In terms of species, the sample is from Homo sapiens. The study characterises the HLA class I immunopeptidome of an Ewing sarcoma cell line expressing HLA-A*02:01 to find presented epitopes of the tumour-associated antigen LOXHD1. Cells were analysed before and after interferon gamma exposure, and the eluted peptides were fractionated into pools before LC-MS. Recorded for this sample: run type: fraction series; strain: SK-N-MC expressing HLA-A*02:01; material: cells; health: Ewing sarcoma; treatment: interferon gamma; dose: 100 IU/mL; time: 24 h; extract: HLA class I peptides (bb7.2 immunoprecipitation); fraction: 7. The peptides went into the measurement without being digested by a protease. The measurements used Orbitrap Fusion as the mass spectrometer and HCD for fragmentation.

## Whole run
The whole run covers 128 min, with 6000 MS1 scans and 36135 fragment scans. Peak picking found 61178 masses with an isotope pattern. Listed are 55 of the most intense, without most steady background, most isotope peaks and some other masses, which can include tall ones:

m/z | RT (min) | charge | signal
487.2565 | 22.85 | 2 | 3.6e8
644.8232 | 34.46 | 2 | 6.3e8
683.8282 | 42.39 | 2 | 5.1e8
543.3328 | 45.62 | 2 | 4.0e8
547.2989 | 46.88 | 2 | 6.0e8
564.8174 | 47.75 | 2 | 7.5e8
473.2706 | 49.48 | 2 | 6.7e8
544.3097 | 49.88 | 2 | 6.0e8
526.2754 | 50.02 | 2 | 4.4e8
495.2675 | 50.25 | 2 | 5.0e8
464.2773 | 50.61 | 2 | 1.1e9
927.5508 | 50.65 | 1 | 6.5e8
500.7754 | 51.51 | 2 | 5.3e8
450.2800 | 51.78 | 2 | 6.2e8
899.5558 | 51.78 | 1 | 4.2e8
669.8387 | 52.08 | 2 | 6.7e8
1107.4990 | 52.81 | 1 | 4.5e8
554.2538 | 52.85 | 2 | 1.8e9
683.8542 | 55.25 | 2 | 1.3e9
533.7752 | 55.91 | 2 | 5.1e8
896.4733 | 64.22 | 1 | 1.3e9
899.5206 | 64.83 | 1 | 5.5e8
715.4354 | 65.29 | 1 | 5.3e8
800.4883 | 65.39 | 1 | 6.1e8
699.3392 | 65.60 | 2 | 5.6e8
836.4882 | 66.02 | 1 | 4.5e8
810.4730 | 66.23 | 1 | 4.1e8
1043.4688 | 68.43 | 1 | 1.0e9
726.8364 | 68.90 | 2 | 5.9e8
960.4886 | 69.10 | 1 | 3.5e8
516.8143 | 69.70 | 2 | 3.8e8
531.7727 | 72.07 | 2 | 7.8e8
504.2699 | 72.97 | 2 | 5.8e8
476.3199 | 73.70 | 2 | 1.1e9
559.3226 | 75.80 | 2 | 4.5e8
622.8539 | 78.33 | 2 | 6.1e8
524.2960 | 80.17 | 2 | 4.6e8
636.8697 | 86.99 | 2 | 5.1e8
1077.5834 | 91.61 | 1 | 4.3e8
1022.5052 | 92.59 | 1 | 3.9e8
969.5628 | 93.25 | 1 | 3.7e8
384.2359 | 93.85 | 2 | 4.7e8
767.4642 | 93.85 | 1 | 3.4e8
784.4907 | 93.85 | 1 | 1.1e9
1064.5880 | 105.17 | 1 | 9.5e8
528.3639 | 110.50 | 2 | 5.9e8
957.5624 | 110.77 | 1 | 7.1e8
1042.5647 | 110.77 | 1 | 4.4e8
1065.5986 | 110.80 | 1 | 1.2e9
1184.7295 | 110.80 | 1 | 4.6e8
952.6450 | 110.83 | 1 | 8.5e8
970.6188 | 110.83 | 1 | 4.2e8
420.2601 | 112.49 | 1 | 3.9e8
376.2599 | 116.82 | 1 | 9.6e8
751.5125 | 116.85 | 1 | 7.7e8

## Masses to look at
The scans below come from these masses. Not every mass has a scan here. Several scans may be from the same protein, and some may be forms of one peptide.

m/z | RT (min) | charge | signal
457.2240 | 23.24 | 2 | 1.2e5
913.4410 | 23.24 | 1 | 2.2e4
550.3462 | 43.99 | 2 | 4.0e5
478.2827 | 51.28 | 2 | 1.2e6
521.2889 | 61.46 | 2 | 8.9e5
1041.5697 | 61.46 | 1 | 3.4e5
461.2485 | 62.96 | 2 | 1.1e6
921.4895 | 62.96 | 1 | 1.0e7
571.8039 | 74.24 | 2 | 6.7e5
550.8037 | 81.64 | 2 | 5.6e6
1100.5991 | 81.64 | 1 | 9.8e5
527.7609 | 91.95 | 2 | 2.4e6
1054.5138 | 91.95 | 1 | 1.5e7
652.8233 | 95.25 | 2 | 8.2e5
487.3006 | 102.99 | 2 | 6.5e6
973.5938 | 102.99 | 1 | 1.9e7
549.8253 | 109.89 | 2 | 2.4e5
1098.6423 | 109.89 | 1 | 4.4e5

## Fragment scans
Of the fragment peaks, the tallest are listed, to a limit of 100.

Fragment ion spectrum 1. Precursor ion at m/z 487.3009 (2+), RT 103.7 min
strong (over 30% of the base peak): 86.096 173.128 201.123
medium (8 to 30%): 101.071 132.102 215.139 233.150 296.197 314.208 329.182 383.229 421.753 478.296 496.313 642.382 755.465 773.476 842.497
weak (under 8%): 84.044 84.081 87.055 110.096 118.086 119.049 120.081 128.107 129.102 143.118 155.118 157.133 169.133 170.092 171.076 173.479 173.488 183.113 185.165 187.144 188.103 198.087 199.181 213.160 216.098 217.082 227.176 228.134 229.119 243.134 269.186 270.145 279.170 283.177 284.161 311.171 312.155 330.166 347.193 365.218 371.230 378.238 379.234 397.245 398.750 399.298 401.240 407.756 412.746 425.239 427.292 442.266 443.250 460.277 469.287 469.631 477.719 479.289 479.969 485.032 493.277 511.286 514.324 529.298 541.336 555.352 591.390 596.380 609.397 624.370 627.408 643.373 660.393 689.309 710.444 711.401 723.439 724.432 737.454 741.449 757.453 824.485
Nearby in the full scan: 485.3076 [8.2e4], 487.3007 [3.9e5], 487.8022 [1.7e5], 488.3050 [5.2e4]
Peak labels:
ion	m/z
y1 +I	132.10
y2 +T	233.15
y3 +N	347.19
y4 +L	460.28
y6 +SI	660.39
y7 +I	773.48
b2 +TV	201.12
b3 +I	314.21
b4 +S	401.24
b5 +I	514.32
b6 +L	627.41
b7 +N	741.45
b8 +T	842.50
y2-H2O	215.14
y3-H2O	329.18
y3-NH3	330.17
y4-H2O	442.27
y4-NH3	443.25
y5-H2O	555.35
y6-H2O	642.38
y6-NH3	643.37
y7-H2O	755.47
b2-H2O	183.11
b3-H2O	296.20
b4-H2O	383.23
b5-H2O	496.31
b6-H2O	609.40
b7-H2O	723.44
b8-H2O	824.49
a2	173.13
parent-H2O 2+	478.30
int(VI-CO)	185.17
int(NT-CO)	188.10
int(NT-H2O)	198.09
int(IL-CO)	199.18
int(VI)	213.16
int(NT)	216.10
int(IL)	227.18
int(LN)	228.13
int(ISIL)	427.29
Imm-L/I	86.10
Imm-N	87.06
Best hit: TVISILNTI [99%]

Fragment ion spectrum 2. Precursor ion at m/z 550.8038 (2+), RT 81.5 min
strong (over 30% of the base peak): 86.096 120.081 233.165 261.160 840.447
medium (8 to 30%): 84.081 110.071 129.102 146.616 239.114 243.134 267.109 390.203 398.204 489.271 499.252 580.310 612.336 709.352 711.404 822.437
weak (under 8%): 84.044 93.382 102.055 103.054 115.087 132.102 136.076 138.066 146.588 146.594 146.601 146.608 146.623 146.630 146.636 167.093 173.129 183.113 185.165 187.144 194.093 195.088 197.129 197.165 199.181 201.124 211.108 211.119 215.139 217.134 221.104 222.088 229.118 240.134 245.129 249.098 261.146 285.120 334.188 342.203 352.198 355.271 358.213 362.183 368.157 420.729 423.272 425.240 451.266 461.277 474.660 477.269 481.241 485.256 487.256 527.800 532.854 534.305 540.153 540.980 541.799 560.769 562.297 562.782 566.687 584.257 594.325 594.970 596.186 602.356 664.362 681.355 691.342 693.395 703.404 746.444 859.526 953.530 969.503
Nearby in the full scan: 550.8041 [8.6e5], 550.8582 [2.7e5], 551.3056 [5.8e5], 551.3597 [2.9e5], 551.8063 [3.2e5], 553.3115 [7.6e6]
Peak labels:
ion	m/z
y1 +L	132.10
y2 +E	261.15
y3 +H	398.20
y4 +T	499.25
y5 +I	612.34
y6 +V	711.40
y8 +LE	953.53
y8 2+	477.27
b2 +FL	261.16
b3 +E	390.20
b4 +V	489.27
b5 +I	602.36
b6 +T	703.40
b8 +HE	969.50
b8 2+	485.26
y2-H2O	243.13
y4-H2O	481.24
y5-H2O	594.33
y6-H2O	693.40
a2	233.17
a4	461.28
parent-H2O 2+	541.80
int(IT-CO)	187.14
int(IT-H2O)	197.13
int(EV-CO)	201.12
int(EV-H2O)	211.11
int(TH-CO)	211.12
int(IT)	215.14
int(TH-H2O)	221.10
int(EV)	229.12
int(TH)	239.11
int(HE-H2O)	249.10
int(HE)	267.11
int(ITH-H2O)	334.19
int(LEV)	342.20
int(ITH)	352.20
int(THE)	368.16
int(VITH)	451.27
Imm-E-H2O	84.04
Imm-L/I	86.10
Imm-E	102.06
Imm-H	110.07
Imm-F	120.08
Best hit: FLEVITHEL [99%]

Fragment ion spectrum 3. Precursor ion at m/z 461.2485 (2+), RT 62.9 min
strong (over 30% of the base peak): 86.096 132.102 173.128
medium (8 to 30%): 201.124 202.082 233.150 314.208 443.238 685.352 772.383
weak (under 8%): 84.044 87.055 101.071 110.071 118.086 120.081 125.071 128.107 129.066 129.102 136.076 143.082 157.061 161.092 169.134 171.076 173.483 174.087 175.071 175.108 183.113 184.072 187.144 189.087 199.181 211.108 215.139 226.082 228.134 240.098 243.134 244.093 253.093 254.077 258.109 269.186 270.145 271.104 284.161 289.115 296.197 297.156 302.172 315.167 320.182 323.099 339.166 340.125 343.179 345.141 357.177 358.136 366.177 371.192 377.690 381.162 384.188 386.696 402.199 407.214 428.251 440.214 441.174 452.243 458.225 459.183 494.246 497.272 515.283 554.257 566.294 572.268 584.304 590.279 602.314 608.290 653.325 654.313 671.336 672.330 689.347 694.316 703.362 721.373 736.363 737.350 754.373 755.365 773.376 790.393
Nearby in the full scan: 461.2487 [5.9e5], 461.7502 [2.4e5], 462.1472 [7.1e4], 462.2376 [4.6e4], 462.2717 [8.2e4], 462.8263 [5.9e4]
Peak labels:
ion	m/z
y1 +L	132.10
y2 +T	233.15
y3 +S	320.18
y4 +S	407.21
y5 +S	494.25
y6 +N	608.29
y7 +I	721.37
b2 +SL	201.12
b3 +I	314.21
b4 +N	428.25
b5 +S	515.28
b6 +S	602.31
b7 +S	689.35
b8 +T	790.39
y2-H2O	215.14
y3-H2O	302.17
y6-H2O	590.28
y7-H2O	703.36
b2-H2O	183.11
b3-H2O	296.20
b5-H2O	497.27
b6-H2O	584.30
b7-H2O	671.34
b8-H2O	772.38
a2	173.13
parent-H2O 2+	452.24
int(SS-H2O)	157.06
int(ST-CO)	161.09
int(ST-H2O)	171.08
int(NS-CO)	174.09
int(SS)	175.07
int(NS-H2O)	184.07
int(ST)	189.09
int(NS)	202.08
int(IN)	228.13
int(NSS-H2O)	271.10
int(NSS)	289.12
int(INS-H2O)	297.16
int(INS)	315.17
int(INSS)	402.20
Imm-L/I	86.10
Imm-N	87.06
Best hit: SLINSSSTL [99%]

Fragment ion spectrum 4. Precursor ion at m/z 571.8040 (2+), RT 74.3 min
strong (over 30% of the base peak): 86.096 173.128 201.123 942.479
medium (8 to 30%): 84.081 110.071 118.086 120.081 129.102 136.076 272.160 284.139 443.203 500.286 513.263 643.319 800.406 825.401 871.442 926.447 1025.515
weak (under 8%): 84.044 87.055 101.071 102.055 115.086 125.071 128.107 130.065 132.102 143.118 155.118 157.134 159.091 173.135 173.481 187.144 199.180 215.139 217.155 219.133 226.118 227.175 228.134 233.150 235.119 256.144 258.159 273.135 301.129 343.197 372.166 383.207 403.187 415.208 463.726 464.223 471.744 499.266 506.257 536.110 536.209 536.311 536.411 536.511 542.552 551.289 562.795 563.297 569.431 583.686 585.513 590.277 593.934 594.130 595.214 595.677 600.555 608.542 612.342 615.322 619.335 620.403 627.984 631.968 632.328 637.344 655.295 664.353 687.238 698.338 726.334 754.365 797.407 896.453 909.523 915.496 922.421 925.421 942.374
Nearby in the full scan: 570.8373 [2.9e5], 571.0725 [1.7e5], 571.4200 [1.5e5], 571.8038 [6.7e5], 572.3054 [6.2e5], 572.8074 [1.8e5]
Peak labels:
ion	m/z
y1 +V	118.09
y2 +V	217.16
y4 +PW	500.29
y5 +H	637.34
y6 +Y	800.41
y7 +A	871.44
y8 +A	942.48
y8 2+	471.74
b2 +SL	201.12
b3 +A	272.16
b4 +A	343.20
b5 +Y	506.26
b6 +H	643.32
b8 +PW	926.45
b8 2+	463.73
b9 +V	1025.52
b9 2+	513.26
a2	173.13
a6	615.32
parent-H2O 2+	562.80
int(HP)	235.12
int(PW-CO)	256.14
int(YH-CO)	273.14
int(PW)	284.14
int(YH)	301.13
int(AYH)	372.17
int(PWV)	383.21
int(AAYH)	443.20
Imm-L/I	86.10
Imm-H	110.07
Imm-Y	136.08
Imm-W	159.09
Best hit: SLAAYHPWVV [99%]

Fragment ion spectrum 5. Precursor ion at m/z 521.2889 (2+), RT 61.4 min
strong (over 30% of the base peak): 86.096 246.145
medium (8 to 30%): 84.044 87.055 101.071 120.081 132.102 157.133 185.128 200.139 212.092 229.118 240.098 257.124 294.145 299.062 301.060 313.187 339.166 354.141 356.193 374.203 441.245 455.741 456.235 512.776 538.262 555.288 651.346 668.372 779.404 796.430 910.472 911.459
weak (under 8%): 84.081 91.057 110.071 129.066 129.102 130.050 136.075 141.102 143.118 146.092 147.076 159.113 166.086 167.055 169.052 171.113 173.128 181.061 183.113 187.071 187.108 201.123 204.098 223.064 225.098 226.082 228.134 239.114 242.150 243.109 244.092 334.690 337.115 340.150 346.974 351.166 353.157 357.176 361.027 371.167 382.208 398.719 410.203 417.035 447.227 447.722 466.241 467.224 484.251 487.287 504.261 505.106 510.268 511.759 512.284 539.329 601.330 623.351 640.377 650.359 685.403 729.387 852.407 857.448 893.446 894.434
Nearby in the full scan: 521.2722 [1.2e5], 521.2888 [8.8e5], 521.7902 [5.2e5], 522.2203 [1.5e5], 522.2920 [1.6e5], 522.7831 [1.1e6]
Peak labels:
ion	m/z
y1 +L	132.10
y2 +N	246.15
y3 +Q	374.20
y4 +L	487.29
y5 +N	601.33
y6 +Q	729.39
y7 +Q	857.45
b2 +AL	185.13
b3 +Q	313.19
b4 +Q	441.25
b5 +N	555.29
b6 +L	668.37
b7 +Q	796.43
b8 +N	910.47
y2-H2O	228.13
y2-NH3	229.12
y3-H2O	356.19
y3-NH3	357.18
b5-NH3	538.26
b6-H2O	650.36
b6-NH3	651.35
b7-NH3	779.40
b8-NH3	893.45
a2	157.13
a6	640.38
parent-H2O 2+	512.28
parent-NH3 2+	512.78
int(LQ)	242.15
int(QN)	243.11
int(QQ)	257.12
int(QQN)	371.17
int(LQQN)	484.25
Imm-Q-NH3	84.04
Imm-L/I	86.10
Imm-N	87.06
Imm-Q	101.07
Best hit: ALQQNLQNL [99%]

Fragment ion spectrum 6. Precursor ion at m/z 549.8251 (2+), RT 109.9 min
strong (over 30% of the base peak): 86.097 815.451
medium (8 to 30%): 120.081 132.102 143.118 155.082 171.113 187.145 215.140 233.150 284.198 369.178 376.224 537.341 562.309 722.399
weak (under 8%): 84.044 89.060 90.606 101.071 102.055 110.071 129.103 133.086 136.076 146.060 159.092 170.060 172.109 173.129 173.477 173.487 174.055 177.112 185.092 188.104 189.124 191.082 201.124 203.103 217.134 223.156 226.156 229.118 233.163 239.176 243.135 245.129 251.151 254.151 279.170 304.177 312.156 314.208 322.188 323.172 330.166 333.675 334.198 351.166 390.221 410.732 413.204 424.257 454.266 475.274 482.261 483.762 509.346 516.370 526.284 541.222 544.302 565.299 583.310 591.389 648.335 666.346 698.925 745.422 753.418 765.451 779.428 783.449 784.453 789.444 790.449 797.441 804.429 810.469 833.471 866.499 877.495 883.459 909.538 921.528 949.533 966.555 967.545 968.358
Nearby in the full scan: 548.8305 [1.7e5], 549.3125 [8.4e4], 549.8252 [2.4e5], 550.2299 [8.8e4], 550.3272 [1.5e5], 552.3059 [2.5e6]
Peak labels:
ion	m/z
y1 +L	132.10
y2 +T	233.15
y3 +T	334.20
y5 +DL	562.31
y8 +PGV	815.45
b2 +GL	171.11
b3 +L	284.20
b6 +PGV	537.34
b8 +DL	765.45
b9 +T	866.50
b10 +T	967.55
y2-H2O	215.14
y5-H2O	544.30
y8-H2O	797.44
b10-H2O	949.53
a2	143.12
a6	509.35
int(PG)	155.08
int(TT-H2O)	185.09
int(DL-CO)	201.12
int(TT)	203.10
int(DL)	229.12
int(PGV)	254.15
int(DLT-H2O)	312.16
int(DLT)	330.17
int(PGVD)	369.18
int(PGVDL)	482.26
int(PGVDLT)	583.31
Imm-L/I	86.10
Best hit: GLLPGVDLTTL [99%]

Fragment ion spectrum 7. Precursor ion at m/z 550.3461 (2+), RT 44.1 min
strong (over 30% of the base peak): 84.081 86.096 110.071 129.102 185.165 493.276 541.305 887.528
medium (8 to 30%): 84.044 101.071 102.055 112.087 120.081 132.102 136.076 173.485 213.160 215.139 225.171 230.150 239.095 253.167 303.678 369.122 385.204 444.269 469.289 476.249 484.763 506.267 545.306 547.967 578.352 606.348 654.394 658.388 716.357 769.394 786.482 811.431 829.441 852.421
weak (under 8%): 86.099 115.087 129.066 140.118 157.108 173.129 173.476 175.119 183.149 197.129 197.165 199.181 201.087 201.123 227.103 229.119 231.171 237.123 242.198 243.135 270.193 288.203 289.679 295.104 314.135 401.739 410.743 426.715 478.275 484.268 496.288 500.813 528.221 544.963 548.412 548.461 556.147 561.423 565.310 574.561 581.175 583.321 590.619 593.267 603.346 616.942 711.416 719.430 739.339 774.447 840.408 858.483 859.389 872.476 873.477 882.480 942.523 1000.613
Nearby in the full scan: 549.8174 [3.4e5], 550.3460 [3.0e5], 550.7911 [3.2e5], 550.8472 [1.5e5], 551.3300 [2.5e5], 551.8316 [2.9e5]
Peak labels:
ion	m/z
y1 +L	132.10
y4 +RQE	545.31
y5 +I	658.39
y6 +K	786.48
y7 +T	887.53
y7 2+	444.27
y8 +L	1000.61
y8 2+	500.81
b2 +VL	213.16
y2-H2O	243.14
a2	185.17
Imm-E-H2O	84.04
Imm-K-NH3	84.08
Imm-L/I	86.10
Imm-Q	101.07
Imm-E	102.06
Imm-R-NH3	112.09
Best hit: VLTKIRQEL [95%]
Looks chimeric with: RLPESVERL, charge 2, m/z 549.82; its peaks: b2 270.19, y2 288.20, b4 496.29, b5 583.32, y5 603.35, b7 811.43, y7 829.44, y8 942.52

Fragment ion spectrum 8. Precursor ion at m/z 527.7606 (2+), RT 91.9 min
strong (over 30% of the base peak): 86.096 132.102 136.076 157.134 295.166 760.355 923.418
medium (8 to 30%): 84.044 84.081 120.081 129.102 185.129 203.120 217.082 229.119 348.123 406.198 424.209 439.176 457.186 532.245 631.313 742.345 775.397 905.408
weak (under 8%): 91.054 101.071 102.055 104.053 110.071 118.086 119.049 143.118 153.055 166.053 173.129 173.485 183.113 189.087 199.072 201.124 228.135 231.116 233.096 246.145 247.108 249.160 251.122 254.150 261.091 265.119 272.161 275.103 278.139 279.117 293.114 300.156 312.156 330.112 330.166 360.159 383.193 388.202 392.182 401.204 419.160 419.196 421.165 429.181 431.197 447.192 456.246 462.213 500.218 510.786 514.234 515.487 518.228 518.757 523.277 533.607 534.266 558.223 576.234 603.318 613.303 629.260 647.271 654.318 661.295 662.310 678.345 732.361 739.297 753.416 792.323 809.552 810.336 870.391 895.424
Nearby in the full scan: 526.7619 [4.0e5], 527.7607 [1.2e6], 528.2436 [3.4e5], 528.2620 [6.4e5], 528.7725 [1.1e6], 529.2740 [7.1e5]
Peak labels:
ion	m/z
y1 +I	132.10
y2 +Y	295.17
y3 +E	424.21
y4 +V	523.28
y5 +M	654.32
y7 +SE	870.39
b2 +AL	185.13
b3 +S	272.16
b4 +E	401.20
b5 +M	532.25
b6 +V	631.31
b7 +E	760.36
b8 +Y	923.42
y3-H2O	406.20
b3-H2O	254.15
b4-H2O	383.19
b5-H2O	514.23
b6-H2O	613.30
b7-H2O	742.35
b8-H2O	905.41
a2	157.13
a6	603.32
a7	732.36
a8	895.42
parent-H2O 2+	518.76
int(LS-CO)	173.13
int(LS-H2O)	183.11
int(SE-CO)	189.09
int(SE-H2O)	199.07
int(LS)	201.12
int(MV-CO)	203.12
int(SE)	217.08
int(VE)	229.12
int(MV)	231.12
int(EM-CO)	233.10
int(EM)	261.09
int(EY-CO)	265.12
int(EY-H2O)	275.10
int(EY)	293.11
int(LSE-H2O)	312.16
int(SEM-H2O)	330.11
int(LSE)	330.17
int(SEM)	348.12
int(EMV)	360.16
int(VEY)	392.18
int(SEMV)	447.19
Imm-E-H2O	84.04
Imm-L/I	86.10
Imm-E	102.06
Imm-M	104.05
Imm-Y	136.08
Best hit: ALSEMVEYI [99%]

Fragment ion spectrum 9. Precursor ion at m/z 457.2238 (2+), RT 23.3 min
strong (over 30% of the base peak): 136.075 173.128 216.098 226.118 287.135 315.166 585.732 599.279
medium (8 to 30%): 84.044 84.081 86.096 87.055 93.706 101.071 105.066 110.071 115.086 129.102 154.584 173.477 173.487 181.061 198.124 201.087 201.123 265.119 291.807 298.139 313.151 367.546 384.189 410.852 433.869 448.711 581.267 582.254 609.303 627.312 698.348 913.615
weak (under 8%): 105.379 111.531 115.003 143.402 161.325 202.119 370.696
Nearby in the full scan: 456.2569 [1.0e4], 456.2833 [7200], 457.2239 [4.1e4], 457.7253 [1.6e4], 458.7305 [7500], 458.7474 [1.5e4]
Peak labels:
ion	m/z
y3 +PQA	315.17
y6 +PSQ	627.31
y7 +A	698.35
b2 +SQ	216.10
b3 +A	287.14
b4 +P	384.19
b6 +SQ	599.28
y2-NH3	201.09
y3-NH3	298.14
y6-H2O	609.30
b6-H2O	581.27
b6-NH3	582.25
parent-NH3 2+	448.71
int(PSQ)	313.15
Imm-Q-NH3	84.04
Imm-Q	101.07
Best hit: SQAPSQPQA [98%]

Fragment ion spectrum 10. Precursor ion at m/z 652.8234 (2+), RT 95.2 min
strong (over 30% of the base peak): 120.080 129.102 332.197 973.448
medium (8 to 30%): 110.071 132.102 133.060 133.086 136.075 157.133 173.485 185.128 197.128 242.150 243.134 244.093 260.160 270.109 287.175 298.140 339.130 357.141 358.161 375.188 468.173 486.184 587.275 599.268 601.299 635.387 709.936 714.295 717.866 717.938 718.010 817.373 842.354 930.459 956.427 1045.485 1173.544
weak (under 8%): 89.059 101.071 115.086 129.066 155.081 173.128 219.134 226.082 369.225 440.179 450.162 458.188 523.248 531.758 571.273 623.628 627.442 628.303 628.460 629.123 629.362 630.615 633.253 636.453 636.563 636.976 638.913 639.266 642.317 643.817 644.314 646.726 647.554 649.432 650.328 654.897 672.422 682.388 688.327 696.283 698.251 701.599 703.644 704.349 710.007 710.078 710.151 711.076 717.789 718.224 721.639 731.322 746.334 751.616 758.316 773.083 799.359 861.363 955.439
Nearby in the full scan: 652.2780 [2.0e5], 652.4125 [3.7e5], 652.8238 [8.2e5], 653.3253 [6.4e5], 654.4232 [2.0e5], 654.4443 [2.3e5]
Peak labels:
ion	m/z
y1 +L	132.10
y2 +Q	260.16
y3 +D	375.19
y6 +SEI	704.35
y9 +PGD	973.45
b2 +AL	185.13
b3 +F	332.20
b6 +PGD	601.30
b7 +S	688.33
b8 +E	817.37
b9 +I	930.46
b10 +D	1045.49
b11 +Q	1173.54
y2-H2O	242.15
y2-NH3	243.13
y3-NH3	358.16
y9-H2O	955.44
y9-NH3	956.43
b8-H2O	799.36
a2	157.13
parent-H2O 2+	643.82
parent-NH3 2+	644.31
int(PG)	155.08
int(DQ)	244.09
int(PGD)	270.11
int(PGDS)	357.14
int(PGDSE)	486.18
int(PGDSEI)	599.27
Imm-Q	101.07
Imm-F	120.08
Best hit: ALFPGDSEIDQL [99%]

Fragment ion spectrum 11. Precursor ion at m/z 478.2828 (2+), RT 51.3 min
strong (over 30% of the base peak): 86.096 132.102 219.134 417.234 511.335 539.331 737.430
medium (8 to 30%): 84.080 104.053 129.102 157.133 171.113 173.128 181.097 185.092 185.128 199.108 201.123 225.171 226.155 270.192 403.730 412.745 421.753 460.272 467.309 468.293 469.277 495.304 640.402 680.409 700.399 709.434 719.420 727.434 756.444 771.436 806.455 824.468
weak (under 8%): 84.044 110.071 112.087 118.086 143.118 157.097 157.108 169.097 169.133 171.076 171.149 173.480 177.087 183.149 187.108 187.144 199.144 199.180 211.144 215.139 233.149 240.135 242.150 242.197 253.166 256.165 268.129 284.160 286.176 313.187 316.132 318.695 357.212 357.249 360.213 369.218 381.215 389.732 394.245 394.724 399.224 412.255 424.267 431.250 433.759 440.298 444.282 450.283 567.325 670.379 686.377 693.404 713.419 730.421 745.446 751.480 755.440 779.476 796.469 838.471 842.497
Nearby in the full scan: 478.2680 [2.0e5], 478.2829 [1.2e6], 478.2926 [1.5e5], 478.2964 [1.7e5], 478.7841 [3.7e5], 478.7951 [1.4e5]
Peak labels:
ion	m/z
y1 +L	132.10
y2 +S	219.13
y4 +PT	417.23
y7 +PTA	686.38
b2 +RL	270.19
b4 +PT	468.29
b5 +A	539.33
b6 2+ +P	318.70
b7 +T	737.43
b7 2+	369.22
b8 +S	824.47
y2-H2O	201.12
y4-H2O	399.22
b2-NH3	253.17
b4-H2O	450.28
b7-H2O	719.42
b7-H2O 2+	360.21
b8-H2O	806.46
b8-H2O 2+	403.73
a2	242.20
a4	440.30
a5	511.34
a7	709.43
a8	796.47
parent-H2O 2+	469.28
int(AP)	169.10
int(PT-CO)	171.11
int(PT-H2O)	181.10
int(LP-CO)	183.15
int(PT)	199.11
int(LP)	211.14
Imm-L/I	86.10
Imm-R-NH3	112.09
Best hit: RLPTAPTSL [99%]

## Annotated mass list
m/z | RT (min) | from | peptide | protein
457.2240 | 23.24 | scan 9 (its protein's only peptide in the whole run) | SQAPSQPQA | POU6F1 (rests on one peptide)
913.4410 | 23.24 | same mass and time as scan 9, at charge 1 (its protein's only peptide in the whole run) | SQAPSQPQA | POU6F1 (rests on one peptide)
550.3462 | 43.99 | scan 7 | VLTKIRQEL | ICE1
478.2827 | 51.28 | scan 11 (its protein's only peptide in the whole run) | RLPTAPTSL | C8orf58 (rests on one peptide)
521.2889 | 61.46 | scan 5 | ALQQNLQNL | CHD9
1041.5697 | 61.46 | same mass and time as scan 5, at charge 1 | ALQQNLQNL | CHD9
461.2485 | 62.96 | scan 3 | SLINSSSTL | IARS1
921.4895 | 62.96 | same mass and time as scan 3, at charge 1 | SLINSSSTL | IARS1
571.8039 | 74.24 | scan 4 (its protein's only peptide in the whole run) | SLAAYHPWVV | CPTP (rests on one peptide)
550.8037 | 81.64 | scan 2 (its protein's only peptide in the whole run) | FLEVITHEL | NEMF (rests on one peptide)
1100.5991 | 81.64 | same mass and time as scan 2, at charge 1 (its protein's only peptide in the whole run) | FLEVITHEL | NEMF (rests on one peptide)
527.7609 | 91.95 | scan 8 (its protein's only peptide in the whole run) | ALSEMVEYI | PPP2R5C (rests on one peptide)
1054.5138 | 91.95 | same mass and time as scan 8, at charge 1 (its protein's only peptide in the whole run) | ALSEMVEYI | PPP2R5C (rests on one peptide)
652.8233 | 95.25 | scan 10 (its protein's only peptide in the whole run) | ALFPGDSEIDQL | CDK2 (or a close relative) (rests on one peptide)
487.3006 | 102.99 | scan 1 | TVISILNTI | CTNND1
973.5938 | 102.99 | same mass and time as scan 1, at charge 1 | TVISILNTI | CTNND1
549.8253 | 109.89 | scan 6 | GLLPGVDLTTL | CHD9
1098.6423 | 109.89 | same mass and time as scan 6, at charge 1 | GLLPGVDLTTL | CHD9

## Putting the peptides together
- Scans 5 and 6: 2 peptides of Chromodomain-helicase-DNA-binding protein 9 (CHD9, Q3L8U1). These scans cover residues 2662-2672 and 2674-2682 of its 2897 residues.